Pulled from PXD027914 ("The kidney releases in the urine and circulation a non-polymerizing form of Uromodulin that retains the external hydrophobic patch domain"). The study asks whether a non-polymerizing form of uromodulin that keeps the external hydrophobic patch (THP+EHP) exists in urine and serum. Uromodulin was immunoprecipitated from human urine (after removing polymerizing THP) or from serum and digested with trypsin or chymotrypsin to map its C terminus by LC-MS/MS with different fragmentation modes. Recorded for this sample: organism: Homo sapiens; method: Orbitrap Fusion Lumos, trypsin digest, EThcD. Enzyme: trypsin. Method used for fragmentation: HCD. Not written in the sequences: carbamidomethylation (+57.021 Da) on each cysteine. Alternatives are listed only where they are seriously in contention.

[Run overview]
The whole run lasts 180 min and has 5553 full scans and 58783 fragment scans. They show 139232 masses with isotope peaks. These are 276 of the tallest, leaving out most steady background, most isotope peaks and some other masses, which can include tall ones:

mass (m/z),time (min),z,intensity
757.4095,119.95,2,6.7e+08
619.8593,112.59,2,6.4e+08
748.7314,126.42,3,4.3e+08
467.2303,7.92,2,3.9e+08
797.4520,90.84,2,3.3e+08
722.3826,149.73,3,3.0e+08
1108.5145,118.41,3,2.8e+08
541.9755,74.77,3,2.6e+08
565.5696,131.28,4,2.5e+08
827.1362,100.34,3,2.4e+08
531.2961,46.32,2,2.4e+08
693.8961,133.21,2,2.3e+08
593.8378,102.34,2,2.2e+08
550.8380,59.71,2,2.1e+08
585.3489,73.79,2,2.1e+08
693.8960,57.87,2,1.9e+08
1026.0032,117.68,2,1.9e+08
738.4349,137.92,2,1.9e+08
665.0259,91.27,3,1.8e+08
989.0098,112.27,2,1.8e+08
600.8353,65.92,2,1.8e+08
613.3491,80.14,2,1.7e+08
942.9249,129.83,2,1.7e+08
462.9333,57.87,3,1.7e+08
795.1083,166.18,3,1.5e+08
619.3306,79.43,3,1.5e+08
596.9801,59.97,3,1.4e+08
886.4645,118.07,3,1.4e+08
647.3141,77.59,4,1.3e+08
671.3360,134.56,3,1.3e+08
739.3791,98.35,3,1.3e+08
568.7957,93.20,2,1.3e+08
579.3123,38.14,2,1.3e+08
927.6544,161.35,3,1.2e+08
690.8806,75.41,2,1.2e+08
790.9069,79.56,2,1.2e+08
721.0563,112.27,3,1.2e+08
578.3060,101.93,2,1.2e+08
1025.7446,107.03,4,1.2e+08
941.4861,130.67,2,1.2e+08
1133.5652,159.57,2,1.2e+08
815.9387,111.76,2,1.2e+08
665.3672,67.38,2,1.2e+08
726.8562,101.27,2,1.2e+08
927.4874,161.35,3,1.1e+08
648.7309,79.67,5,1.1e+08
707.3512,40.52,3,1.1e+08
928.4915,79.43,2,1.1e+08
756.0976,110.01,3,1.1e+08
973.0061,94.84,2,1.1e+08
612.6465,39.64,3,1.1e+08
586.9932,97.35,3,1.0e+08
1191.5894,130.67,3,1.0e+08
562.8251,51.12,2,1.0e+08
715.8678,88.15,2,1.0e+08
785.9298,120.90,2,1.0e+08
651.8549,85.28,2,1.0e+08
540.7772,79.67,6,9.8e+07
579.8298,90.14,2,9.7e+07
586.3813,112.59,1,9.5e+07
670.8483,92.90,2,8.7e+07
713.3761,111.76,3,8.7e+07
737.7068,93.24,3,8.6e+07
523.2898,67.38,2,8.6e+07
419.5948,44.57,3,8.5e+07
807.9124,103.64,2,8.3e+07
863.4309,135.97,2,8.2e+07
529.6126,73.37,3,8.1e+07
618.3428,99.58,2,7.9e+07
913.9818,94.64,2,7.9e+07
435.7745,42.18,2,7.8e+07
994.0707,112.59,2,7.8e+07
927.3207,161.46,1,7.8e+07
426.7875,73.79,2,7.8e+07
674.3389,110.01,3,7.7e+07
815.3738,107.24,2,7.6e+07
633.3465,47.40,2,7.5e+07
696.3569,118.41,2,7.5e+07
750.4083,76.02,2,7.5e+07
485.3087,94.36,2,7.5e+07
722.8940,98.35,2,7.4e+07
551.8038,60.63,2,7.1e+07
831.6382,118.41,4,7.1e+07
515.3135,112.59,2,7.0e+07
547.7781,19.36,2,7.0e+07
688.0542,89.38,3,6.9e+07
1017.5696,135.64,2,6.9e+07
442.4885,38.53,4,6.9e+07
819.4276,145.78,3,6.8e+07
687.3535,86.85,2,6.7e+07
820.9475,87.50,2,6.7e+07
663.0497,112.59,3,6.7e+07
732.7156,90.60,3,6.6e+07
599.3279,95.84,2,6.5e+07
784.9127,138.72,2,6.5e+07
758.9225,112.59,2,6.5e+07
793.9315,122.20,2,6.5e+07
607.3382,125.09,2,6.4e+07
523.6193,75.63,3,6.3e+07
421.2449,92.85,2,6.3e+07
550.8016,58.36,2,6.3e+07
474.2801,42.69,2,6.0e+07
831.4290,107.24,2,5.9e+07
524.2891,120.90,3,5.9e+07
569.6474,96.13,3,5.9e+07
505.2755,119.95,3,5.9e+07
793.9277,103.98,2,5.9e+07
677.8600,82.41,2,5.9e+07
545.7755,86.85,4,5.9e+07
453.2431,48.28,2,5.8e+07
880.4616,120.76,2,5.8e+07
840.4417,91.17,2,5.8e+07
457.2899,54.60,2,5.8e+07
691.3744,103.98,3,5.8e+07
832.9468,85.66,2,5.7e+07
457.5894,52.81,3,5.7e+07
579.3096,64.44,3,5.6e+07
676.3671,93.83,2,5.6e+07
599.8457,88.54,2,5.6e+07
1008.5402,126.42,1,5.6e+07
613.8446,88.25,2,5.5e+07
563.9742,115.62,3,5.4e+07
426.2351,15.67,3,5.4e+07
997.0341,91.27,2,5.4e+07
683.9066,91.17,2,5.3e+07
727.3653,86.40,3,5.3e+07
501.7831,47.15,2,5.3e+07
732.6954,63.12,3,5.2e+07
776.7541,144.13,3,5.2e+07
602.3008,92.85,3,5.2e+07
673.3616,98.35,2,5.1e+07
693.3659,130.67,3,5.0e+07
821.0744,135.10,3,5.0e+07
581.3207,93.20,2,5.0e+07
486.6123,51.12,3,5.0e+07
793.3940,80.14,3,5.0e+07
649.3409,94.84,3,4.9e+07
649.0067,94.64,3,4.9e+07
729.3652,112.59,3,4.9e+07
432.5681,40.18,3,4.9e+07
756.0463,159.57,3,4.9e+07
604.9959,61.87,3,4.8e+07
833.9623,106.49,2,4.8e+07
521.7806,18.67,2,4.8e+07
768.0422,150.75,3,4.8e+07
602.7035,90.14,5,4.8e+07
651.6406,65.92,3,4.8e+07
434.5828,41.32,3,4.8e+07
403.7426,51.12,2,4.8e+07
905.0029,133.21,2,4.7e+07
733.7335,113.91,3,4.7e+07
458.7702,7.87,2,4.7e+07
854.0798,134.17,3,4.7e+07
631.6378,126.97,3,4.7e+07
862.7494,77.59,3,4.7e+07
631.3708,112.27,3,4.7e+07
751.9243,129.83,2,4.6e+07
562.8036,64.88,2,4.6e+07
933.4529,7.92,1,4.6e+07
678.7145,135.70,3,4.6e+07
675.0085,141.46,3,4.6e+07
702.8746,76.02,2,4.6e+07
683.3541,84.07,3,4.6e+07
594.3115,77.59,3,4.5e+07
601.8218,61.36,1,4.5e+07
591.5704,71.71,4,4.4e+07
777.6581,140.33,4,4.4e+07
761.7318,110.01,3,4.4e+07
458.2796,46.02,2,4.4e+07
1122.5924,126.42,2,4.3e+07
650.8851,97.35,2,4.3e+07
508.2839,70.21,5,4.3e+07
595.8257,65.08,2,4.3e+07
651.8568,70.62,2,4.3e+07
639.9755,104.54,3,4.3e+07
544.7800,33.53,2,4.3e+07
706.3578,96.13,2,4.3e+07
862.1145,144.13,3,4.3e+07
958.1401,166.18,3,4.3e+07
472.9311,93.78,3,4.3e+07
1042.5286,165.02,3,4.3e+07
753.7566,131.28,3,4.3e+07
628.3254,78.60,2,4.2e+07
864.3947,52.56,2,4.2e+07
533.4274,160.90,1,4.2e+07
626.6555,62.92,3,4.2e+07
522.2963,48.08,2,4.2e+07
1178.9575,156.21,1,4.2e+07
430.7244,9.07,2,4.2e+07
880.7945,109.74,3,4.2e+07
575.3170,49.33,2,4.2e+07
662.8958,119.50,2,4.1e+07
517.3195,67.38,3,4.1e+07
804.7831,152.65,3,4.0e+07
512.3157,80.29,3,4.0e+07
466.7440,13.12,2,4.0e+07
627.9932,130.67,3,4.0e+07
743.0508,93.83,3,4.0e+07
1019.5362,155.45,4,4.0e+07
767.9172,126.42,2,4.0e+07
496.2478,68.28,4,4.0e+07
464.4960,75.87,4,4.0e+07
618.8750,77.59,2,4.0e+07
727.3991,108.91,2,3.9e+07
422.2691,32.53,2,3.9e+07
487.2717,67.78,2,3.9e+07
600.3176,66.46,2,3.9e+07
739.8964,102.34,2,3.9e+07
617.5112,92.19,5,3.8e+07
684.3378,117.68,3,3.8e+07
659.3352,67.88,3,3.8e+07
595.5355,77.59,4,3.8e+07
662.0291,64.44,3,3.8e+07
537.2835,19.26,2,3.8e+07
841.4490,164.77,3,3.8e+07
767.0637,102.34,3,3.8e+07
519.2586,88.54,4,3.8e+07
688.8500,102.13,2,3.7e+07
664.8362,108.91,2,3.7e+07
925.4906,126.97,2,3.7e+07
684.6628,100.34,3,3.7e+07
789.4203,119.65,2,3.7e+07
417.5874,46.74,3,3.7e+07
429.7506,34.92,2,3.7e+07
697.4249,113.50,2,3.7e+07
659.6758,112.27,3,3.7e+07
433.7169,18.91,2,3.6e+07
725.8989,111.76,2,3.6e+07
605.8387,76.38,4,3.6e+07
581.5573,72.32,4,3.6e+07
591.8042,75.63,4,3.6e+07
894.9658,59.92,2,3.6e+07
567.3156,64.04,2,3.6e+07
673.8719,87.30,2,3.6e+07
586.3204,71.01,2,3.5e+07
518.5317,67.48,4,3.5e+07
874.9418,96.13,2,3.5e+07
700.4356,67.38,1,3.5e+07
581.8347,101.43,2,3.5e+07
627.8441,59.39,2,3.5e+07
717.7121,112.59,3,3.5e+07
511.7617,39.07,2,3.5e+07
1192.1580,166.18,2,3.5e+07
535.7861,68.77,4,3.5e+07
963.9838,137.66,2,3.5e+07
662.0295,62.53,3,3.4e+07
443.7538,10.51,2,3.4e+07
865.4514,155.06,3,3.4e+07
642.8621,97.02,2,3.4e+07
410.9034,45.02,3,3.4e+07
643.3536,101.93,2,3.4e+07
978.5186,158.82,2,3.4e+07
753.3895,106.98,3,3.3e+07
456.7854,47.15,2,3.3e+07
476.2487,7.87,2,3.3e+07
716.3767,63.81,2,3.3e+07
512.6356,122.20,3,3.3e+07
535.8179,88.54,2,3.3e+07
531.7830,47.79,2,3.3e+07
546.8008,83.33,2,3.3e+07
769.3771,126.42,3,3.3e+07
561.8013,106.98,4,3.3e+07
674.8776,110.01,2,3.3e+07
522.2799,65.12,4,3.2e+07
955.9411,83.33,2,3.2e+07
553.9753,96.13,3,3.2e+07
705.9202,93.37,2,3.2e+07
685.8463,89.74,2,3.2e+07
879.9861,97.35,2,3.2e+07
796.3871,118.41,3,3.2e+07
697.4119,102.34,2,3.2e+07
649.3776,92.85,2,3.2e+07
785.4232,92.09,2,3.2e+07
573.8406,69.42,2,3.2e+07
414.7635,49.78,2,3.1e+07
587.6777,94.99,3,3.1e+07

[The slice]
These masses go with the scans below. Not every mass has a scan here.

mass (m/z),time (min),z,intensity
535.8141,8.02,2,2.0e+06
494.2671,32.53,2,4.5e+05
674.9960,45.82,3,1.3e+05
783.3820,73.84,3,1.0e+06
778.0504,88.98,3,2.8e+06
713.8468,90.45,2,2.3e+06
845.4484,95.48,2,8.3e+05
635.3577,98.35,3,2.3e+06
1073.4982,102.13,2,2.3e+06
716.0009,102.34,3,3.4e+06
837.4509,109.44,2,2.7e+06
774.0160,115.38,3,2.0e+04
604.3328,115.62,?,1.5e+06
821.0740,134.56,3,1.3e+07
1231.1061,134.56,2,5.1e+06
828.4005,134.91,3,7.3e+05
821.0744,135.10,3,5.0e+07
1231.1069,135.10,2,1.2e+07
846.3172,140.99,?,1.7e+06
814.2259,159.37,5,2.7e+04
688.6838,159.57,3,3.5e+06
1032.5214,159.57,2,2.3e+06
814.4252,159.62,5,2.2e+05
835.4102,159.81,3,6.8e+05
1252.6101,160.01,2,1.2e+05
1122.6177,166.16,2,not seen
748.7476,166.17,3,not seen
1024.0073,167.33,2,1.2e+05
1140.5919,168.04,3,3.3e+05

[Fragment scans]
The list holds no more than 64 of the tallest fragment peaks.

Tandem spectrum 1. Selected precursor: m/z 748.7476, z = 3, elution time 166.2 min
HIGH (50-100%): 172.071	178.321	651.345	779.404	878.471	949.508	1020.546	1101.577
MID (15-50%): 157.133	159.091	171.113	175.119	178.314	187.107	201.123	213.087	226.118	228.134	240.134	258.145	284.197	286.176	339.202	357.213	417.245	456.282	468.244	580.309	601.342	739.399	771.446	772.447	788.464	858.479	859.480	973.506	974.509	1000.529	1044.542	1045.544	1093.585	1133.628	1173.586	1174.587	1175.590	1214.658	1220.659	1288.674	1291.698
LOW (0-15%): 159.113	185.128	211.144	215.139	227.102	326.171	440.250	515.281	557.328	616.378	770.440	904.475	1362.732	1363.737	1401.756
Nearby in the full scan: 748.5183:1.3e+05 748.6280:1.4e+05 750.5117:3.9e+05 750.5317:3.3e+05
Likeliest peptide: AVSVVTPDLAASLAAVQAYLER
Reliability: 99%
Assigned peaks: 1020.546 (y9), 949.508 (y8), 878.471 (y7), 779.404 (y6), 651.345 (y5), 171.113 (b2), 1220.659 (y11), 339.202 (b4-H2O), 240.134 (b3-H2O), 580.309 (y4), 1291.698 (y12), 175.119 (y1), 357.213 (b4), 201.123 (int(VT)), 258.145 (b3), 1133.628 (y10), 456.282 (b5), 468.244 (int(PDLAA)), 187.107 (int(VS)), 213.087 (int(PD)), 417.245 (y3), 228.134 (int(VQ)), 1093.585 (b12-H2O), 286.176 (int(VSV)), 157.133 (int(LA-CO)), 185.128 (int(LA)), 1363.737 (y13 iso1), 326.171 (int(PDL)), 159.113 (int(VS-CO)), 1362.732 (y13), 557.328 (b6)

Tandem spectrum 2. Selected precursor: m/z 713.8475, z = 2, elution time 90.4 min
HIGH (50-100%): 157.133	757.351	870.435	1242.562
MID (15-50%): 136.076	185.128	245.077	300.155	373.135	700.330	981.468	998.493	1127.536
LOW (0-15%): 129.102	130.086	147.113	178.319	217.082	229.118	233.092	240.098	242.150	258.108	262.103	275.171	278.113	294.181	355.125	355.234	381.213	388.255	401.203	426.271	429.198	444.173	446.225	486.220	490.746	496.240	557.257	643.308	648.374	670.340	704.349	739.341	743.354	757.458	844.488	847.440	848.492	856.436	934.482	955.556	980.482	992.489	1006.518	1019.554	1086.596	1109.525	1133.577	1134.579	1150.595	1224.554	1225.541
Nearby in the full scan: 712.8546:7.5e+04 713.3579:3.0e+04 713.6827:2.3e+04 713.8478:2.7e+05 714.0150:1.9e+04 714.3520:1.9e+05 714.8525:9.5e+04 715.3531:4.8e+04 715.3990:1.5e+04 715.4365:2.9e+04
Likeliest peptide: AIDEQLGGFDSFK
Reliability: 99%
Assigned peaks: 757.351 (y7), 870.435 (y8), 157.133 (a2), 1242.562 (y11), 300.155 (b3), 185.128 (b2), 373.135 (int(DEQ)), 245.077 (int(DE)), 981.468 (y9-NH3), 700.330 (y6), 1127.536 (y10), 998.493 (y9), 381.213 (y3), 496.240 (y4), 557.257 (b5), 147.113 (y1), 294.181 (y2), 429.198 (b4), 129.102 (y1-H2O), 217.082 (int(DE-CO)), 486.220 (int(IDEQ)), 1225.541 (y11-NH3), 643.308 (y5), 980.482 (y9-H2O), 355.125 (int(DEQ-H2O)), 1109.525 (y10-H2O), 229.118 (int(ID)), 670.340 (b6), 401.203 (a4), 258.108 (int(EQ)), 240.098 (int(EQ-H2O)), 1224.554 (y11-H2O), 739.341 (y7-H2O), 130.086 (y1-NH3), 242.150 (int(QL)), 490.746 (y9-H2O^2)
Probable second peptide in the scan: YNMGNSLLM(ox)IGAK (2+, m/z 714.36): 275.171 (y3), 278.113 (b2), 388.255 (y4), 648.374 (y6), 848.492 (y8), 1019.554 (y10), 1150.595 (y11)

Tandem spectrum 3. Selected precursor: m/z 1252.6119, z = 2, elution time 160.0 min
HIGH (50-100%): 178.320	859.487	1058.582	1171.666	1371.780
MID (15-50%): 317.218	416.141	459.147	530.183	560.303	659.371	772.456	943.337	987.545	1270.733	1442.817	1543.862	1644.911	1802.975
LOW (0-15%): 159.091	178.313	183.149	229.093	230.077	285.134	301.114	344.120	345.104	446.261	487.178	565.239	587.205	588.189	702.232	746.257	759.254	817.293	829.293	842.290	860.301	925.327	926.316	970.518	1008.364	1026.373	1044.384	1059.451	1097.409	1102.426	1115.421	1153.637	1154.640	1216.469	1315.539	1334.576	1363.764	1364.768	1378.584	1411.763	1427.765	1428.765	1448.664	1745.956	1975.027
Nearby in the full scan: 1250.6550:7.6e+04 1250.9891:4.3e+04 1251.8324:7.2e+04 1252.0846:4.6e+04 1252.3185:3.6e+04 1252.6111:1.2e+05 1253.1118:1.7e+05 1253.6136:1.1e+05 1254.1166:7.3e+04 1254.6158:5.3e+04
Likeliest peptide: (carb)-ANDDAGDGTTTATVLAQSIVNEGLK
Reliability: 75%
Assigned peaks: 1171.666 (y11), 1058.582 (y10), 1371.780 (y13), 859.487 (y8), 560.303 (y5), 659.371 (y6), 1644.911 (y16), 1442.817 (y14), 1270.733 (y12), 459.147 (b4), 987.545 (y9), 1543.862 (y15), 530.183 (b5), 772.456 (y7), 416.141 (int(NDDA)), 943.337 (b10-H2O), 1802.975 (y18), 317.218 (y3), 860.301 (b9), 970.518 (y9-NH3), 345.104 (int(NDD)), 446.261 (y4), 1975.027 (y20), 1044.384 (b11-H2O), 1115.421 (b12-H2O), 1745.956 (y17), 301.114 (int(NEG)), 1154.640 (y11-NH3), 587.205 (b6), 702.232 (b7), 842.290 (b9-H2O), 759.254 (b8), 1216.469 (b13-H2O), 230.077 (int(ND)), 344.120 (b3), 229.093 (b2), 1315.539 (b14-H2O)

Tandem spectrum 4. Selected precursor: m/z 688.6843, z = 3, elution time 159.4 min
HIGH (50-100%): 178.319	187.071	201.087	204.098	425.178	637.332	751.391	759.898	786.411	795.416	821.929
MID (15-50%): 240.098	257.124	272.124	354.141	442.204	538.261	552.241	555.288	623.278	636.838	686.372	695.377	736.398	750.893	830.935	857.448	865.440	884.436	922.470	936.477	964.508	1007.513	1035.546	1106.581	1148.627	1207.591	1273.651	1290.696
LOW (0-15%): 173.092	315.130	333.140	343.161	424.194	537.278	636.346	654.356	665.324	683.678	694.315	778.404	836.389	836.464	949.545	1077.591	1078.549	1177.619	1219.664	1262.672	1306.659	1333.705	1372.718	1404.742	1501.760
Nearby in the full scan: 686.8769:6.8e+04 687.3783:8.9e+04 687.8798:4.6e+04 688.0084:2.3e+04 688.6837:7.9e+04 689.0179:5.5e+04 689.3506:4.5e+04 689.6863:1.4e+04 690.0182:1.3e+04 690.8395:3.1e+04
Likeliest peptide: QQNALVSLIAHDVEAAAEAN
Reliability: 99%
Assigned peaks: 204.098 (y2), 425.178 (b4-NH3), 201.087 (int(EA)), 637.332 (b6-NH3), 786.411 (b15-H2O^2), 795.416 (b15^2), 187.071 (y2-NH3), 759.898 (b14^2), 821.929 (b16-H2O^2), 751.391 (b14-NH3^2), 538.261 (b5-NH3), 354.141 (b3-NH3), 750.893 (b14-H2O^2), 830.935 (b16^2), 272.124 (int(EAA)), 636.838 (b12-H2O^2), 257.124 (b2), 686.372 (b13-H2O^2), 857.448 (b17-H2O^2), 240.098 (b2-NH3), 695.377 (b13^2), 922.470 (b18-NH3^2), 442.204 (b4), 555.288 (b5), 1273.651 (b12-NH3), 1501.760 (b14-NH3), 343.161 (int(EAAA)), 315.130 (y3-H2O), 949.545 (b9-H2O), 173.092 (int(EA-CO)), 836.464 (b8-H2O), 333.140 (y3), 1372.718 (b13-NH3), 424.194 (b4-H2O), 636.346 (b6-H2O), 654.356 (b6), 537.278 (b5-H2O)

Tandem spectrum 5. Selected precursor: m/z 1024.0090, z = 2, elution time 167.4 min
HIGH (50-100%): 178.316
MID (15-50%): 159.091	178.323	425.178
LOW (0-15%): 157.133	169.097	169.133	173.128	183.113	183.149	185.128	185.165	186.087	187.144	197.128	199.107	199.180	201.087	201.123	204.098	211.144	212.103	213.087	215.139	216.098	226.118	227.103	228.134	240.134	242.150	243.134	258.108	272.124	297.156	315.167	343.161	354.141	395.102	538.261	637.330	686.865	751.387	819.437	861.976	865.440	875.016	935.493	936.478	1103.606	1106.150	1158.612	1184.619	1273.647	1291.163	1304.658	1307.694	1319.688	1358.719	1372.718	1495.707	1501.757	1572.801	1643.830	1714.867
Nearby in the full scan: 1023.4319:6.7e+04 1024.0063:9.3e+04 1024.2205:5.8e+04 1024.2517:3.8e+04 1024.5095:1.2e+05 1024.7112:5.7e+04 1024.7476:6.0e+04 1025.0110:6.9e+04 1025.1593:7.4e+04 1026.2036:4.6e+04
Against scan 4, the neutral mass is about 17.03 Da lighter. Recurring here: scan 4's y2. Moved by the same mass, divided by the ion's charge: scan 4's b4 to 425.178, b5 to 538.261, b6 to 637.330, b13^2 to 686.865, b14^2 to 751.387.
Likeliest peptide: (pyro)-QQNALVSLIAHDVEAAAEAN
Reliability: 99%
Assigned peaks: 425.178 (b4), 538.261 (b5), 637.330 (b6), 1572.801 (b15), 1501.757 (b14), 1372.718 (b13), 272.124 (int(EAA)), 204.098 (y2), 1643.830 (b16), 212.103 (a2), 751.387 (b14^2), 354.141 (b3), 819.437 (b8-H2O), 1714.867 (b17), 1273.647 (b12), 343.161 (int(EAAA)), 186.087 (y2-H2O), 686.865 (b13^2), 1158.612 (b11)

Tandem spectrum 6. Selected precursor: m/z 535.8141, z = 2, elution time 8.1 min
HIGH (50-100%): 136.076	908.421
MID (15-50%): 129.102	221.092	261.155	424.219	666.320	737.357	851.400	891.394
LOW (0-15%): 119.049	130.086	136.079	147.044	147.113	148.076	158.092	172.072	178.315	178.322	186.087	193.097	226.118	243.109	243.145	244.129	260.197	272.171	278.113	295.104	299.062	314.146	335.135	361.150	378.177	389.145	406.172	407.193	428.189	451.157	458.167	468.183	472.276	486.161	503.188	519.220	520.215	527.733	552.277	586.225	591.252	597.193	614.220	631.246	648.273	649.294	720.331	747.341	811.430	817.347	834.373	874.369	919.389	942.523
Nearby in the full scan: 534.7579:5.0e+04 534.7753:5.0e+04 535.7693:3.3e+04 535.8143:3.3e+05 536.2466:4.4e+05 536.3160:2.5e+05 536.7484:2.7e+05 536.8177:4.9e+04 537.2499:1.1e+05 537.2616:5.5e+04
Likeliest peptide: KDLNKPDLK
Reliability: 90%
Assigned peaks: 129.102 (y1-H2O), 147.113 (y1), 226.118 (b2-H2O), 244.129 (b2), 130.086 (y1-NH3), 260.197 (y2), 472.276 (y4), 811.430 (b7), 942.523 (y8)

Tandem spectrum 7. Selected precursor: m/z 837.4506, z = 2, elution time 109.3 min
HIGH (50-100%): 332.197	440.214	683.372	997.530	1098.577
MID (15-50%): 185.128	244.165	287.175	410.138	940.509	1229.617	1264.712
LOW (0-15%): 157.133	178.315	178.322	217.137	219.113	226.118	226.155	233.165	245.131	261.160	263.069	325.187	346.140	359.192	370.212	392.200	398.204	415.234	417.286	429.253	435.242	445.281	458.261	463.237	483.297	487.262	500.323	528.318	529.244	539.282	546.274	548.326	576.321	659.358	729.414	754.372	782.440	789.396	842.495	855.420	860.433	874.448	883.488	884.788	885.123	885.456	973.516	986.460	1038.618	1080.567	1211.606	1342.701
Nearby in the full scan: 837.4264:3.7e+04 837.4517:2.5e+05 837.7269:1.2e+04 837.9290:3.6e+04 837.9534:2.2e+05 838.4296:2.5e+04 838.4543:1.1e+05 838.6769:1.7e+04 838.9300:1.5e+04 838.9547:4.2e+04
Likeliest peptide: IAFLMTGGTVPQVDPK
Reliability: 99%
Assigned peaks: 683.372 (y6), 332.197 (b3), 440.214 (int(PQVD)), 1098.577 (y11), 997.530 (y10), 1229.617 (y12), 244.165 (y2), 185.128 (b2), 940.509 (y9), 445.281 (b4), 417.286 (a4), 261.160 (int(FL)), 463.237 (int(AFLM)), 782.440 (y7), 233.165 (int(FL-CO)), 359.192 (y3), 1342.701 (y13), 325.187 (int(VPQ)), 874.448 (b9-H2O), 883.488 (y8), 1211.606 (y12-H2O), 226.118 (int(PQ)), 458.261 (y4), 973.516 (b10-H2O), 1080.567 (y11-H2O), 576.321 (b5), 659.358 (b6-H2O), 226.155 (y2-H2O), 392.200 (int(FLM)), 157.133 (a2), 219.113 (int(AF)), 217.137 (int(LM-CO)), 245.131 (int(LM)), 548.326 (a5)
Probable second peptide in the scan: M(ox)DFPEPVISVAVEPK (2+, m/z 837.43): 263.069 (b2), 410.138 (b3), 729.414 (y7), 842.495 (y8), 1038.618 (y10), 1264.712 (y12)

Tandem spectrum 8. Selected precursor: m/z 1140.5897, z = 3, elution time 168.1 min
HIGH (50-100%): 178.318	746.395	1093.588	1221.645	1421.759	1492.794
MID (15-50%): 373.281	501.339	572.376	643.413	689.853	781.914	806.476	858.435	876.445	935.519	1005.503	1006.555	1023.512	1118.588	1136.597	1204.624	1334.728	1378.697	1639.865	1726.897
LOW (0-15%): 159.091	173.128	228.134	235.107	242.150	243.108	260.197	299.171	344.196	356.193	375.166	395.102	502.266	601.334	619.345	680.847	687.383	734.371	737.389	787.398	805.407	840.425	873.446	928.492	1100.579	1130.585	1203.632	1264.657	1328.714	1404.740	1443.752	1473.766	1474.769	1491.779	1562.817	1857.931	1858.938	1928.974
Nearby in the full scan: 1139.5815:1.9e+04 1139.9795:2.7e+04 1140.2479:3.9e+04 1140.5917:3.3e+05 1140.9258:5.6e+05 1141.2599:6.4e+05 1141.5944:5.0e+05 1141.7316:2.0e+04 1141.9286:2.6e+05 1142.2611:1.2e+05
Likeliest peptide: FTLGTVDAAFIQNLAMSFASIQSAEYAAQLLK
Reliability: 99%
Assigned peaks: 1221.645 (y11), 1093.588 (y10), 1421.759 (y13), 1492.794 (y14), 1006.555 (y9), 572.376 (y5), 806.476 (y7), 1204.624 (y11-NH3), 935.519 (y8), 1334.728 (y12), 858.435 (b9-H2O), 1023.512 (b10), 643.413 (y6), 876.445 (b9), 1378.697 (b13), 1005.503 (b10-H2O), 1726.897 (y16), 501.339 (y4), 1136.597 (b11), 373.281 (y3), 1118.588 (b11-H2O), 1639.865 (y15), 1858.938 (y17 iso1), 601.334 (b6-H2O), 260.197 (y2), 1491.779 (b14), 243.108 (int(QN)), 1928.974 (y18), 787.398 (b8-H2O), 356.193 (int(IQN)), 1203.632 (y11-H2O), 1857.931 (y17), 344.196 (b3-H2O), 242.150 (int(IQ)), 734.371 (b7), 1474.769 (b14-H2O iso1), 1264.657 (b12), 1404.740 (y13-NH3), 1473.766 (b14-H2O), 805.407 (b8), 299.171 (int(NLA)), 1562.817 (b15), 228.134 (int(NL)), 502.266 (b5-H2O), 619.345 (b6), 235.107 (int(SF))

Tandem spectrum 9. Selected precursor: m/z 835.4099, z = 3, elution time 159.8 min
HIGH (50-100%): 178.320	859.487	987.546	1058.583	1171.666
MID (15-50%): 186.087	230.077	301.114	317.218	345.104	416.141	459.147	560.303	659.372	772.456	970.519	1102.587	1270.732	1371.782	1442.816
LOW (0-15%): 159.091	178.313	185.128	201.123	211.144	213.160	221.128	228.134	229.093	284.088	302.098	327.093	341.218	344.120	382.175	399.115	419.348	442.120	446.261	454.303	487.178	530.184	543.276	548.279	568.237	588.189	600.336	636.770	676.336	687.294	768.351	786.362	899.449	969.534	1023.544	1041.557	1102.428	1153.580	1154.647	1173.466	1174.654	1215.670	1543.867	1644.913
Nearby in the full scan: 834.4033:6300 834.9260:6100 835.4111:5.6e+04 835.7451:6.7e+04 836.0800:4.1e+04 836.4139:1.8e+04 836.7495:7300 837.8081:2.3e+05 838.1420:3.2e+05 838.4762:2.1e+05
Likeliest peptide: (carb)-ANDDAGDGTTTATVLAQSIVNEGLK
Reliability: 75%
Assigned peaks: 1058.583 (y10), 1171.666 (y11), 859.487 (y8), 987.546 (y9), 659.372 (y6), 560.303 (y5), 459.147 (b4), 416.141 (int(NDDA)), 1371.782 (y13), 772.456 (y7), 345.104 (int(NDD)), 970.519 (y9-NH3), 1270.732 (y12), 317.218 (y3), 1442.816 (y14), 230.077 (int(ND)), 301.114 (int(NEG)), 344.120 (b3), 530.184 (b5), 229.093 (b2), 442.120 (b4-NH3), 446.261 (y4), 1543.867 (y15), 201.123 (int(TV)), 1154.647 (y11-NH3), 969.534 (y9-H2O), 1041.557 (y10-NH3), 327.093 (b3-NH3), 213.160 (int(VL)), 302.098 (int(DDA)), 543.276 (y5-NH3), 1023.544 (y21^2), 1644.913 (y16), 185.128 (int(LA))

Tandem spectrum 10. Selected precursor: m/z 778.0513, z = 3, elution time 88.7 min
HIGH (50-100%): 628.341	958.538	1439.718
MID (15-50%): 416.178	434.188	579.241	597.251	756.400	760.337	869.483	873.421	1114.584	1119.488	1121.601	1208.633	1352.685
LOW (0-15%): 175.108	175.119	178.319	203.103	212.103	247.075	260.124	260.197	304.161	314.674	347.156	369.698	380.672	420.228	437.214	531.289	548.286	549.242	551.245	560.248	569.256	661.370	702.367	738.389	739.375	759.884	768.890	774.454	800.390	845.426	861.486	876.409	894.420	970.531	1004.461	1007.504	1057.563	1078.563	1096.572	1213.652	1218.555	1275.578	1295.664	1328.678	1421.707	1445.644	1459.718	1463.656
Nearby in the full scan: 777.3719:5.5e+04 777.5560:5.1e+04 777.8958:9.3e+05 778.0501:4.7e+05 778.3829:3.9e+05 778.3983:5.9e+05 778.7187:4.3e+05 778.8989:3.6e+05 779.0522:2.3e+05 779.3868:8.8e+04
Likeliest peptide: YRDNPNIMDVGSTIQPNLER
Reliability: 99%
Assigned peaks: 628.341 (y5), 1119.488 (b9), 1114.584 (y10), 756.400 (y6), 869.483 (y7), 873.421 (b7), 760.337 (b6), 1057.563 (y9), 1004.461 (b8), 549.242 (b4), 437.214 (b7^2), 1328.678 (y12), 1275.578 (b11), 970.531 (y8), 560.248 (b9^2), 380.672 (b6^2), 1218.555 (b10), 845.426 (a7), 739.375 (y6-NH3), 1213.652 (y11), 1445.644 (b13-H2O), 551.245 (b9-H2O^2), 175.119 (y1), 738.389 (y6-H2O), 247.075 (int(MD)), 369.698 (y6-H2O^2), 1463.656 (b13), 1459.718 (y13), 1096.572 (y10-H2O), 212.103 (int(NP)), 314.674 (y5^2), 304.161 (y2), 531.289 (y4)

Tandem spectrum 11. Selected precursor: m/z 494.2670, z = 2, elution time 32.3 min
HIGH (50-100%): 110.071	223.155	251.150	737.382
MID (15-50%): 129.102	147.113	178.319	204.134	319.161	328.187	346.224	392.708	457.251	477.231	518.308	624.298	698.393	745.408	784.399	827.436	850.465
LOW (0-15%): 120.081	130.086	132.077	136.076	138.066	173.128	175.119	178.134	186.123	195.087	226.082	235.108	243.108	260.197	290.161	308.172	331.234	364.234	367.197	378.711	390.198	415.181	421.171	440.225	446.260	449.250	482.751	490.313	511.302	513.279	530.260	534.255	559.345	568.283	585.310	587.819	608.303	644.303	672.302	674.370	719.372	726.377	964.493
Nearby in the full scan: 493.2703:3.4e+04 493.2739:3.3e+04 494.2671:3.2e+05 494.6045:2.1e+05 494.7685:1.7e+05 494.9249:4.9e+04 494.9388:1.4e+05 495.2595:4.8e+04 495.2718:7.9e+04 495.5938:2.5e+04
Likeliest peptide: HLLFSADGK
Reliability: 99%
Assigned peaks: 110.071 (imm. H), 251.150 (b2), 737.382 (y7), 223.155 (a2), 204.134 (y2), 850.465 (y8), 129.102 (y1-H2O), 624.298 (y6), 147.113 (y1), 477.231 (y5), 346.224 (b3-H2O), 784.399 (b7), 319.161 (y3), 364.234 (b3), 130.086 (y1-NH3), 186.123 (y2-H2O), 120.081 (imm. F), 390.198 (y4), 235.108 (int(FS)), 719.372 (y7-H2O), 421.171 (int(FSAD)), 511.302 (b4)
Probable second peptide in the scan: NQADLDALK (2+, m/z 494.26): 243.108 (b2), 260.197 (y2), 331.234 (y3), 446.260 (y4), 559.345 (y5), 674.370 (y6), 745.408 (y7)

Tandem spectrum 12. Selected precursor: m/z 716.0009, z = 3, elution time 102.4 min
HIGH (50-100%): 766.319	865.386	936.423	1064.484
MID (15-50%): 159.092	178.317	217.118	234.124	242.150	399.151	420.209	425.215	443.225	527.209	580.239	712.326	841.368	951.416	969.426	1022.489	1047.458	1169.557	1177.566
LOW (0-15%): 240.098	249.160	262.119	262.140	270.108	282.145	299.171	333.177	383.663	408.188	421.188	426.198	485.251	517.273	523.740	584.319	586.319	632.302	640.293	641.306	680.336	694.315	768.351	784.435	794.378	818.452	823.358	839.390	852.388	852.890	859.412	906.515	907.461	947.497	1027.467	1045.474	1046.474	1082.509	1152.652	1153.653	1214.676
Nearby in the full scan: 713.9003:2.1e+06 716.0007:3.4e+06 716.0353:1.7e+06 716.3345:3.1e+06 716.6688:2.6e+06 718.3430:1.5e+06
Likeliest peptide: QGLGSPGDEQLQAVWCSADK
Reliability: 99%
Assigned peaks: 766.319 (y6), 936.423 (y8), 865.386 (y7), 1064.484 (y9), 969.426 (b10), 580.239 (y5), 1047.458 (y9-NH3), 527.209 (int(PGDEQ)), 443.225 (b5), 420.209 (y4), 951.416 (b10-H2O), 1177.566 (y10), 712.326 (b8), 399.151 (int(PGDE)), 159.092 (imm. W), 242.150 (int(QL)), 425.215 (b5-H2O), 841.368 (b9), 299.171 (b3), 1082.509 (b11), 1046.474 (y9-H2O), 270.108 (int(PGD)), 523.740 (y9-H2O^2), 640.293 (int(PGDEQL)), 694.315 (b8-H2O), 426.198 (b5-NH3), 823.358 (b9-H2O), 852.890 (y15^2 iso1), 333.177 (y3), 282.145 (b3-NH3), 262.140 (y2), 383.663 (y6^2), 852.388 (y15^2), 485.251 (int(QAVW))
Probable second peptide in the scan: NFFDLNYAAAER (2+, m/z 715.84): 262.119 (b2), 517.273 (y5), 680.336 (y6), 794.378 (y7), 907.461 (y8), 1022.489 (y9), 1169.557 (y10)

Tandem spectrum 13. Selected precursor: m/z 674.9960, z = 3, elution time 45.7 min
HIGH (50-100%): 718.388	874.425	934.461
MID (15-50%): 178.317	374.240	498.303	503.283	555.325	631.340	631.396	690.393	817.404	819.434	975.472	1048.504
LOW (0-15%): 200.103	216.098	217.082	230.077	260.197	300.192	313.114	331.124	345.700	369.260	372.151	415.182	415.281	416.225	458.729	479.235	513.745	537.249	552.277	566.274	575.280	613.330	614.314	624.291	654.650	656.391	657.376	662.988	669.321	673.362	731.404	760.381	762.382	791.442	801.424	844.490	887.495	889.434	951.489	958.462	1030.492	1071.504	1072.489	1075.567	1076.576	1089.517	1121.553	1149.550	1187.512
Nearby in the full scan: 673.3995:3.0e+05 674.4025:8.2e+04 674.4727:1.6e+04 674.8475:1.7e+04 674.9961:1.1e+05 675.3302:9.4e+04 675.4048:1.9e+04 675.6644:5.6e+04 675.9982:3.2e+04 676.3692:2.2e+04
Likeliest peptide: VRIEGYTDNTGGEQENLK
Reliability: 99%
Assigned peaks: 874.425 (y8), 934.461 (b8), 718.388 (b6), 1048.504 (b9), 817.404 (y7), 631.340 (y5), 819.434 (b7), 975.472 (y9), 498.303 (b4), 555.325 (b5), 374.240 (y3), 503.283 (y4), 690.393 (a6), 260.197 (y2), 614.314 (y5-NH3), 575.280 (b10^2), 566.274 (b10-H2O^2), 760.381 (y6), 479.235 (y9-H2O^2), 216.098 (int(NT)), 801.424 (b7-H2O), 217.082 (int(TD)), 669.321 (precursor-NH3^3), 1089.517 (y10), 1149.550 (b10), 1072.489 (y10-NH3), 1187.512 (y11-NH3), 1030.492 (b9-H2O), 313.114 (int(TDN-H2O)), 458.729 (b8-H2O^2), 230.077 (int(DN)), 1121.553 (a10), 1071.504 (y10-H2O), 372.151 (int(QEN)), 791.442 (a7), 613.330 (y5-H2O), 369.260 (b3), 331.124 (int(TDN))

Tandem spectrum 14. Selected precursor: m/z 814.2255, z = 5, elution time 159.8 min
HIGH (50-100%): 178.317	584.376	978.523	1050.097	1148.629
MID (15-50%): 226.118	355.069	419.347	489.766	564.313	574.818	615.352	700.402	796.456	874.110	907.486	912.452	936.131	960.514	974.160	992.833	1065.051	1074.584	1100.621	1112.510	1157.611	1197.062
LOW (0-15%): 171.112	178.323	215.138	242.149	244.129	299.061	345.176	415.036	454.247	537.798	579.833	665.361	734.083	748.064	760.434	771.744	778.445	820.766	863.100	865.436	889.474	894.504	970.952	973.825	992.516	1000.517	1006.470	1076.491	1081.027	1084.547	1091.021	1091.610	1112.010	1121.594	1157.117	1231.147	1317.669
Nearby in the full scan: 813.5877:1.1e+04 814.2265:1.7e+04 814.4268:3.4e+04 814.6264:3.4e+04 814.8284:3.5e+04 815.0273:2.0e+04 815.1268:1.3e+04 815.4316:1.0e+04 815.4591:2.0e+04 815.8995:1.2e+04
Likeliest peptide: ELAHITLEAIGLADCFALEDVLGRDDAPHKPDPGGLLK
Reliability: 50%
Other contenders: ELAHITLEAIGLADCFAIEDVLGRDDAPHKPDPGGLLK (50%)
Assigned peaks (best match): 978.523 (b9), 584.376 (y6), 1148.629 (b11), 912.452 (y25^3), 936.131 (y26^3), 992.833 (y28^3), 907.486 (b8), 796.456 (y8), 974.160 (y27^3 iso1), 1157.611 (y22^2 iso1), 574.818 (b11^2), 489.766 (b9^2), 615.352 (y12^2), 960.514 (b9-H2O), 226.118 (b4^2), 1065.051 (y20^2), 874.110 (y24^3), 564.313 (b5), 171.112 (int(IG)), 973.825 (y27^3), 778.445 (b7), 771.744 (y22^3), 1091.610 (b10), 820.766 (y23^3), 242.149 (int(AIG)), 665.361 (b6), 1121.594 (y21^2), 760.434 (b7-H2O), 889.474 (b8-H2O), 1157.117 (y22^2), 454.247 (b8^2), 579.833 (y11^2), 748.064 (y21^3), 215.138 (a2)

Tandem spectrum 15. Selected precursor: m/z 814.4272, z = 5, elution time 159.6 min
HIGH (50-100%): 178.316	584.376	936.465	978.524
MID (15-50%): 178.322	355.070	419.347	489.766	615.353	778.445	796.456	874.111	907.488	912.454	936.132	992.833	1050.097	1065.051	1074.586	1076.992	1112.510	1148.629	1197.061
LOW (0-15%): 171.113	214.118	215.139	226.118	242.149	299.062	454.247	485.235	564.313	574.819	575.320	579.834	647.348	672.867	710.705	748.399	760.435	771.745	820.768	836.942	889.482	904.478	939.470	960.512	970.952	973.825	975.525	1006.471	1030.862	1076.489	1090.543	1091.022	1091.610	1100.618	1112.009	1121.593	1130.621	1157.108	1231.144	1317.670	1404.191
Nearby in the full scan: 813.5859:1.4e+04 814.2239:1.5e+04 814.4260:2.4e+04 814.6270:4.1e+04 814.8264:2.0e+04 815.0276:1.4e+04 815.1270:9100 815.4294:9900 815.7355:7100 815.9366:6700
Likeliest peptide: ELAHITLEAIGLADCFALEDVLGRDDAPHKPDPGGLLK with an M+1 precursor
Reliability: 50%
Other contenders: ELAHITLEAIGLADCFAIEDVLGRDDAPHKPDPGGLLK with an M+1 precursor (50%)
Assigned peaks (best match): 978.524 (b9), 584.376 (y6), 936.465 (y26^3 iso1), 1148.629 (b11), 992.833 (y28^3), 936.132 (y26^3), 907.488 (b8), 912.454 (y25^3), 796.456 (y8), 489.766 (b9^2), 615.353 (y12^2), 1065.051 (y20^2), 874.111 (y24^3), 778.445 (b7), 973.825 (y27^3), 575.320 (b11^2 iso1), 574.819 (b11^2), 1121.593 (y21^2), 960.512 (b9-H2O), 1157.108 (y22^2), 771.745 (y22^3), 171.113 (int(IG)), 1091.610 (b10), 820.768 (y23^3), 760.435 (b7-H2O), 672.867 (y13^2), 564.313 (b5), 579.834 (y11^2), 454.247 (b8^2), 889.482 (b8-H2O), 836.942 (y16^2), 242.149 (int(AIG)), 647.348 (b6-H2O), 226.118 (b4^2), 1130.621 (b11-H2O), 215.139 (a2)

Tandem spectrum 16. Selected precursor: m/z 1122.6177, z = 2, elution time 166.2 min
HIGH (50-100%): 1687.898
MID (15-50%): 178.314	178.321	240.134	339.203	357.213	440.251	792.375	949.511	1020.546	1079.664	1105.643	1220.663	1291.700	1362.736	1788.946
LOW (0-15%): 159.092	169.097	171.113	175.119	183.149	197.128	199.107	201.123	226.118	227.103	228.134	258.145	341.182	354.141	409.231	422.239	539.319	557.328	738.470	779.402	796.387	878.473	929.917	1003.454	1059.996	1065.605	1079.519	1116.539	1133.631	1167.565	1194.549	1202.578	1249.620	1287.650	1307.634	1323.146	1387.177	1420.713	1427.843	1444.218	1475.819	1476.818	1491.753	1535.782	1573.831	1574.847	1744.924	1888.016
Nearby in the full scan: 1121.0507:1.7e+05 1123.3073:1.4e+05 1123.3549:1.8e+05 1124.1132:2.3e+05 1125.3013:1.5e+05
The same neutral mass as scan 1, in a different charge state and at about the same time. Recurring here: that scan's y6, y7, y8, y9, y10, y11, y12 and y13.
Likeliest peptide: AVSVVTPDLAASLAAVQAYLER
Reliability: 99%
Assigned peaks: 1687.898 (y16), 1291.700 (y12), 1788.946 (y17), 339.203 (b4-H2O), 1220.663 (y11), 1362.736 (y13), 1020.546 (y9), 240.134 (b3-H2O), 357.213 (b4), 949.511 (y8), 171.113 (b2), 201.123 (int(VT)), 1888.016 (y18), 1133.631 (y10), 175.119 (y1), 1476.818 (y14 iso1), 258.145 (b3), 1475.819 (y14), 779.402 (y6), 199.107 (int(TP)), 539.319 (b6-H2O), 228.134 (int(VQ)), 557.328 (b6), 1574.847 (y15-NH3 iso1), 1573.831 (y15-NH3), 878.473 (y7)

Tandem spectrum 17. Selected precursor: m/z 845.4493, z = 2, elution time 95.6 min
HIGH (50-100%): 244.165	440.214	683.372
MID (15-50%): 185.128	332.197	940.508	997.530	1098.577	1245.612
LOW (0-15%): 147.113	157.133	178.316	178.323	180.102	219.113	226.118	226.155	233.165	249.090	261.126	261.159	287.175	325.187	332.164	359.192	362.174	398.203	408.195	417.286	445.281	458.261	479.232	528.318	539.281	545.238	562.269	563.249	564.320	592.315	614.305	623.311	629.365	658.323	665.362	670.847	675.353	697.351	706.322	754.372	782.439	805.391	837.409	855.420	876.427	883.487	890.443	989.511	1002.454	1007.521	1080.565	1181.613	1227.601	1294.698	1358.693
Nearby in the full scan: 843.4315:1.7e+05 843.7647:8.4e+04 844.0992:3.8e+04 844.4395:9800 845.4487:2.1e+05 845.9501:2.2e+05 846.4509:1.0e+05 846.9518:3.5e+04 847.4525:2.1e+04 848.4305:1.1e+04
Relative to scan 7, this peptide measures about 16.00 Da heavier. Shared peaks include that scan's y3, y4, y6, y7, y8, y9, y10 and y11. Shifted by that mass: that scan's b5 to 592.315, y12 to 1245.612, y13 to 1358.693.
Likeliest peptide: IAFLM(ox)TGGTVPQVDPK
Reliability: 99%
Assigned peaks: 683.372 (y6), 440.214 (int(PQVD)), 244.165 (y2), 1098.577 (y11), 332.197 (b3), 997.530 (y10), 1245.612 (y12), 185.128 (b2), 940.508 (y9), 1181.613 (y12-CH4SO), 782.439 (y7), 479.232 (int(AFLM(ox))), 359.192 (y3), 989.511 (b10-H2O), 261.126 (int(LM(ox))), 408.195 (int(FLM(ox))), 890.443 (b9-H2O), 417.286 (a4), 883.487 (y8), 445.281 (b4), 233.165 (int(FL-CO)), 528.318 (b5-CH4SO), 226.155 (y2-H2O), 614.305 (y12-H2O^2), 226.118 (int(PQ)), 458.261 (y4), 1080.565 (y11-H2O), 592.315 (b5), 1227.601 (y12-H2O), 261.159 (int(FL)), 325.187 (int(VPQ)), 1358.693 (y13), 219.113 (int(AF)), 249.090 (int(M(ox)T)), 157.133 (a2), 623.311 (y12^2), 147.113 (y1), 1294.698 (y13-CH4SO), 675.353 (b6-H2O), 665.362 (y6-H2O), 564.320 (a5), 1007.521 (b10), 629.365 (b6-CH4SO), 670.847 (y13-H2O^2), 362.174 (int(LM(ox)T))

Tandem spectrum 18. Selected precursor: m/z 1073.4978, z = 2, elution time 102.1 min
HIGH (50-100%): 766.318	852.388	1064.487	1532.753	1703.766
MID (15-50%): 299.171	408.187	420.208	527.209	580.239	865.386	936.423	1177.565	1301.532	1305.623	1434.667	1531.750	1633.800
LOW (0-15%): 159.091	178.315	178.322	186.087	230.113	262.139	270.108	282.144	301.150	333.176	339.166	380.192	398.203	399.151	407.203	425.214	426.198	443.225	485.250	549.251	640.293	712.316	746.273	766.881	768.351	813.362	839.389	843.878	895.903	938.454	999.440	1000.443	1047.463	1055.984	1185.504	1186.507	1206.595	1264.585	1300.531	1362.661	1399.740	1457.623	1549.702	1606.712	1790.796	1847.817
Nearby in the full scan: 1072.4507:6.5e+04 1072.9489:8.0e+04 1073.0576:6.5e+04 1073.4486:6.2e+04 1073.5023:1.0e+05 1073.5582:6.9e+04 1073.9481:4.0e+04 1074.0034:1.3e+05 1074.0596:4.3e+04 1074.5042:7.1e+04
The same neutral mass as scan 12, in a different charge state and at about the same time. Shared peaks include scan 12's y4, y5, y6, y7, y8, y9, y10 and y15^2.
Likeliest peptide: QGLGSPGDEQLQAVWCSADK
Reliability: 99%
Assigned peaks: 766.318 (y6), 1703.766 (y15), 1064.487 (y9), 852.388 (y15^2), 936.423 (y8), 580.239 (y5), 865.386 (y7), 1177.565 (y10), 420.208 (y4), 527.209 (int(PGDEQ)), 1434.667 (y12), 299.171 (b3), 1305.623 (y11), 1047.463 (y9-NH3), 425.214 (b5-H2O), 426.198 (b5-NH3), 399.151 (int(PGDE)), 282.144 (b3-NH3), 186.087 (b2), 1847.817 (y17), 262.139 (y2), 1606.712 (y14), 843.878 (y15-NH3^2), 640.293 (int(PGDEQL)), 485.250 (int(QAVW)), 270.108 (int(PGD)), 443.225 (b5), 339.166 (b4-NH3), 1362.661 (b14-H2O), 1264.585 (b13-NH3), 333.176 (y3), 159.091 (imm. W), 1549.702 (y13), 1790.796 (y16), 895.903 (y16^2)

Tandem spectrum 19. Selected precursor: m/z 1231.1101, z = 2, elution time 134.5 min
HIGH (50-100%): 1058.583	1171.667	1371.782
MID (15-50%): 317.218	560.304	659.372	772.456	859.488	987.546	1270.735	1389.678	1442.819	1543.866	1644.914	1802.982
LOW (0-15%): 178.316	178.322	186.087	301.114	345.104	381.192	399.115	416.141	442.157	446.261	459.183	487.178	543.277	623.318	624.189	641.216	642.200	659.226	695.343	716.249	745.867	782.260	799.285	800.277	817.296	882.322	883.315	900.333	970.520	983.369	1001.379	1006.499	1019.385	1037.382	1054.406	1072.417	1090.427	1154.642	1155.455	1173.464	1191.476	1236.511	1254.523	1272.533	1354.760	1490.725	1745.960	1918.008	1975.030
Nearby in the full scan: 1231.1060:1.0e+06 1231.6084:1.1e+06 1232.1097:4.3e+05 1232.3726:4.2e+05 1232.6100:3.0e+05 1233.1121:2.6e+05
Likeliest peptide: ANDDAGDGTTTATVLAQSIVNEGLK
Reliability: 99%
Assigned peaks: 1171.667 (y11), 1058.583 (y10), 1371.782 (y13), 859.488 (y8), 560.304 (y5), 1442.819 (y14), 659.372 (y6), 1270.735 (y12), 987.546 (y9), 1644.914 (y16), 1543.866 (y15), 1802.982 (y18), 772.456 (y7), 317.218 (y3), 416.141 (b4), 799.285 (b9-H2O), 970.520 (y9-NH3), 659.226 (b7), 446.261 (y4), 1975.030 (y20), 817.296 (b9), 1745.960 (y17), 487.178 (b5), 1173.464 (b13-H2O), 900.333 (b10-H2O), 1272.533 (b14-H2O), 1001.379 (b11-H2O), 1918.008 (y19), 301.114 (b3), 1072.417 (b12-H2O), 399.115 (b4-NH3), 543.277 (y5-NH3), 1154.642 (y11-NH3), 1090.427 (b12), 641.216 (b7-H2O), 642.200 (b7-NH3), 345.104 (int(NDD)), 716.249 (b8), 1191.476 (b13), 186.087 (b2), 1354.760 (y13-NH3), 459.183 (a5), 1019.385 (b11)

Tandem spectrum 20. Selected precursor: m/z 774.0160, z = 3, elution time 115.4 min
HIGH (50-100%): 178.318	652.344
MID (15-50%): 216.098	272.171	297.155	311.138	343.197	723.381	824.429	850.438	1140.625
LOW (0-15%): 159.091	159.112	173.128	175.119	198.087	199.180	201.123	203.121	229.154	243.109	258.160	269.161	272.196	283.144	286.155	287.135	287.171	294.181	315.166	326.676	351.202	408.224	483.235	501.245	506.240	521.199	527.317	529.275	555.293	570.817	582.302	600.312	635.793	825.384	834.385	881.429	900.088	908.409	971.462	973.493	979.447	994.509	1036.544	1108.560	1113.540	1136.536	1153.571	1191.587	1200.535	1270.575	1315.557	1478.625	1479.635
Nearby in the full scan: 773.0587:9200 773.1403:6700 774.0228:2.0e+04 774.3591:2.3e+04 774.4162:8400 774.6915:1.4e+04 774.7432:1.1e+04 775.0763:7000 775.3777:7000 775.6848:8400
Likeliest peptide: AGSVWVNQYDGGDM(ox)TAPFGGFK
Reliability: 99%
Assigned peaks: 652.344 (y6), 723.381 (y7), 216.098 (b3), 824.429 (y8), 297.155 (b4-H2O), 501.245 (b5), 408.224 (y4), 159.091 (imm. W), 243.109 (int(NQ)), 286.155 (int(VW)), 198.087 (b3-H2O), 825.384 (b8-NH3), 1200.535 (y12), 555.293 (y5), 582.302 (b6-H2O), 258.160 (int(VW-CO)), 971.462 (y9), 483.235 (b5-H2O), 326.676 (y6^2), 294.181 (y2), 1315.557 (y13), 315.166 (b4), 287.171 (a4), 600.312 (b6), 351.202 (y3), 1479.635 (y14 iso1), 506.240 (int(PFGGF)), 521.199 (int(NQYD)), 1478.625 (y14), 1136.536 (y12-CH4SO)

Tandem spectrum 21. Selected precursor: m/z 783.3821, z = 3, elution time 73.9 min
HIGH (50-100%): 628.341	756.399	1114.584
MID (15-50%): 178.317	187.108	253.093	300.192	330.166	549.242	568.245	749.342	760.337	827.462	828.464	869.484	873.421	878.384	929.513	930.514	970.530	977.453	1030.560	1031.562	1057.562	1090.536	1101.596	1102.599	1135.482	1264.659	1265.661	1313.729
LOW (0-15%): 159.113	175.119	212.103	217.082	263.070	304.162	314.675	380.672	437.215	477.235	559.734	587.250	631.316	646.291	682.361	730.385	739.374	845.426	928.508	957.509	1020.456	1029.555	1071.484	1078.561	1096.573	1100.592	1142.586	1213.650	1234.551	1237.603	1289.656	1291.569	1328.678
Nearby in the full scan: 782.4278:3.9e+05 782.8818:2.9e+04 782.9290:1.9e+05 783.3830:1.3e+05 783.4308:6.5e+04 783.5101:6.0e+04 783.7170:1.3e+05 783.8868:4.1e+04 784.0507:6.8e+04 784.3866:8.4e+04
Relative to scan 10, this peptide measures about 15.99 Da heavier. The peaks in common include scan 10's y5^2, y6, y7, y8, y9, y10, y11 and y12. Shifted by that mass, divided by the ion's charge: scan 10's b8 to 1020.456, b9 to 1135.482, b9^2 to 568.245, b10 to 1234.551, b11 to 1291.569.
Likeliest peptide: YRDNPNIM(ox)DVGSTIQPNLER
Reliability: 99%
Assigned peaks: 1114.584 (y10), 628.341 (y5), 756.399 (y6), 1135.482 (b9), 873.421 (b7), 869.484 (y7), 760.337 (b6), 549.242 (b4), 1057.562 (y9), 970.530 (y8), 568.245 (b9^2), 845.426 (a7), 1328.678 (y12), 263.070 (int(M(ox)D)), 175.119 (y1), 1020.456 (b8), 314.675 (y5^2), 380.672 (b6^2), 739.374 (y6-NH3), 1234.551 (b10), 646.291 (b5), 1291.569 (b11), 212.103 (int(NP)), 1071.484 (b9-CH4SO), 1096.573 (y10-H2O), 437.215 (b7^2), 559.734 (b9-NH3^2), 1213.650 (y11), 304.162 (y2), 587.250 (int(PNIM(ox)D))

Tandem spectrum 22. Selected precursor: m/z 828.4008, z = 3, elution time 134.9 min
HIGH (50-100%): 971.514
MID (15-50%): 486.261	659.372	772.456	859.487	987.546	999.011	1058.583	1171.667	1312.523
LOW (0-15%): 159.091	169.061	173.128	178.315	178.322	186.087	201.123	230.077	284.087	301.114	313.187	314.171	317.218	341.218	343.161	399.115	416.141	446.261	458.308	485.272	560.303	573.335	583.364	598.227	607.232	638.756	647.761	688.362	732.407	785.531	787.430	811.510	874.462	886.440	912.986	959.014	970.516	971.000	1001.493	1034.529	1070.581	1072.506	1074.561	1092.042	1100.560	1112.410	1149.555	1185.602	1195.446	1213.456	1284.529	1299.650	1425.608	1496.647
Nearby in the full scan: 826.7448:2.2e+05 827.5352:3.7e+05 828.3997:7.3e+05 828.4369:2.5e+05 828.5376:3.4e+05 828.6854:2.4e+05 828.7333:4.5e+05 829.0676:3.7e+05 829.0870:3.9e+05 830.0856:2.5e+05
Against scan 19, the neutral mass is about 21.97 Da heavier. The peaks in common include that scan's y4, y5, y6, y7, y8, y9, y10 and y11. Shifted by that mass: that scan's b12 to 1112.410, b13 to 1213.456.
Likeliest peptide: ANDDAGDGTTTATVLAQSIVNEGLK, carrying a sodium ion in place of a proton (+21.982 Da) at an undetermined site
Reliability: 90%
Assigned peaks: 1058.583 (y10), 859.487 (y8), 999.011 (y20^2), 987.546 (y9), 659.372 (y6), 1171.667 (y11), 1312.523 (b14), 772.456 (y7), 560.303 (y5), 1195.446 (b13-H2O), 1034.529 (y21^2), 1149.555 (y23^2), 186.087 (b2), 1213.456 (b13), 1092.042 (y22^2), 173.128 (int(TV-CO)), 416.141 (b4), 317.218 (y3), 201.123 (int(TV)), 301.114 (b3), 343.161 (int(VNE)), 1284.529 (a14), 1496.647 (b16), 1425.608 (b15), 485.272 (y9-H2O^2), 446.261 (y4), 169.061 (b2-NH3), 230.077 (int(ND)), 399.115 (b4-NH3), 1112.410 (b12), 313.187 (int(LAQ)), 284.087 (b3-NH3)

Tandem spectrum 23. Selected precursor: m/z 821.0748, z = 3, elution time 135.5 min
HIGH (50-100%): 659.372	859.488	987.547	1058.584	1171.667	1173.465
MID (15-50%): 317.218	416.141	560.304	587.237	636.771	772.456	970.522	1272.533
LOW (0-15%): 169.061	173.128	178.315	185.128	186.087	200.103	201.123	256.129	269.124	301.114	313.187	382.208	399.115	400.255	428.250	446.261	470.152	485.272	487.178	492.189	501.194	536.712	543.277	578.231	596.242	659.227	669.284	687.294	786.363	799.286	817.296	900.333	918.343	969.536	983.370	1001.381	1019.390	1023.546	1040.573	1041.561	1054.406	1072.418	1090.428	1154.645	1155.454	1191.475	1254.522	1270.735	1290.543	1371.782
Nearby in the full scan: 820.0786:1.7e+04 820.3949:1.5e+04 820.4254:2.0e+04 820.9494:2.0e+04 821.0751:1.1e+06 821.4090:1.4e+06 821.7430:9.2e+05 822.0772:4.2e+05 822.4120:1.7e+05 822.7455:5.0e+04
Same neutral mass as scan 19, in a different charge state. Shared peaks include scan 19's y6, y7, y8, y9, y10, y11, y12 and y13.
Likeliest peptide: ANDDAGDGTTTATVLAQSIVNEGLK
Reliability: 99%
Assigned peaks: 859.488 (y8), 1058.584 (y10), 987.547 (y9), 659.372 (y6), 1171.667 (y11), 1173.465 (b13-H2O), 772.456 (y7), 560.304 (y5), 970.522 (y9-NH3), 1272.533 (b14-H2O), 317.218 (y3), 416.141 (b4), 487.178 (b5), 446.261 (y4), 485.272 (y9-H2O^2), 186.087 (b2), 301.114 (b3), 659.227 (b7), 1191.475 (b13), 1290.543 (b14), 1270.735 (y12), 1371.782 (y13), 969.536 (y9-H2O), 1001.381 (b11-H2O), 1041.561 (y10-NH3), 817.296 (b9), 1090.428 (b12), 900.333 (b10-H2O), 1154.645 (y11-NH3), 1072.418 (b12-H2O), 1023.546 (y21^2), 200.103 (int(AQ)), 399.115 (b4-NH3), 918.343 (b10), 1040.573 (y10-H2O), 799.286 (b9-H2O), 1019.390 (b11), 543.277 (y5-NH3), 185.128 (int(LA)), 313.187 (int(LAQ)), 201.123 (int(TV)), 169.061 (b2-NH3), 428.250 (y4-H2O), 470.152 (b5-NH3), 173.128 (int(TV-CO))

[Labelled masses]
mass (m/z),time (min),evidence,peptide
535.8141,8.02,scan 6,KDLNKPDLK
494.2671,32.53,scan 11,HLLFSADGK
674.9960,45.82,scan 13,VRIEGYTDNTGGEQENLK
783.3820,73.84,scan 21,YRDNPNIM(ox)DVGSTIQPNLER
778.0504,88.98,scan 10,YRDNPNIMDVGSTIQPNLER
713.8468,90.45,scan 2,AIDEQLGGFDSFK
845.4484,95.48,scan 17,IAFLM(ox)TGGTVPQVDPK
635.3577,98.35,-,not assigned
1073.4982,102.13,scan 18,QGLGSPGDEQLQAVWCSADK
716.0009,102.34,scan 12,QGLGSPGDEQLQAVWCSADK
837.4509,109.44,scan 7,IAFLMTGGTVPQVDPK
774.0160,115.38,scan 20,AGSVWVNQYDGGDM(ox)TAPFGGFK
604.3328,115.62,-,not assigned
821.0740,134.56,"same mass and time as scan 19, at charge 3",ANDDAGDGTTTATVLAQSIVNEGLK
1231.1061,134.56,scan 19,ANDDAGDGTTTATVLAQSIVNEGLK
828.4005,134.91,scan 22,"ANDDAGDGTTTATVLAQSIVNEGLK plus a sodium ion in place of a proton (+21.982 Da), site not determined"
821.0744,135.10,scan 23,ANDDAGDGTTTATVLAQSIVNEGLK
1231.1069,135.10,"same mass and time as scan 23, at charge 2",ANDDAGDGTTTATVLAQSIVNEGLK
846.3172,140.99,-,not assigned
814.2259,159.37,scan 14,ELAHITLEAIGLADCFALEDVLGRDDAPHKPDPGGLLK (I or L uncertain)
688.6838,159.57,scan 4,QQNALVSLIAHDVEAAAEAN
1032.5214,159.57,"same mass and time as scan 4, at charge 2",QQNALVSLIAHDVEAAAEAN
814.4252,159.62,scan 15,ELAHITLEAIGLADCFALEDVLGRDDAPHKPDPGGLLK with an M+1 precursor (I or L uncertain)
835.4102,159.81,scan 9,(carb)-ANDDAGDGTTTATVLAQSIVNEGLK (uncertain)
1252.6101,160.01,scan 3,(carb)-ANDDAGDGTTTATVLAQSIVNEGLK (uncertain)
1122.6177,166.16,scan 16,AVSVVTPDLAASLAAVQAYLER
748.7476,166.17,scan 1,AVSVVTPDLAASLAAVQAYLER
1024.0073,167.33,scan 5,(pyro)-QQNALVSLIAHDVEAAAEAN
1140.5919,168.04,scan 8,FTLGTVDAAFIQNLAMSFASIQSAEYAAQLLK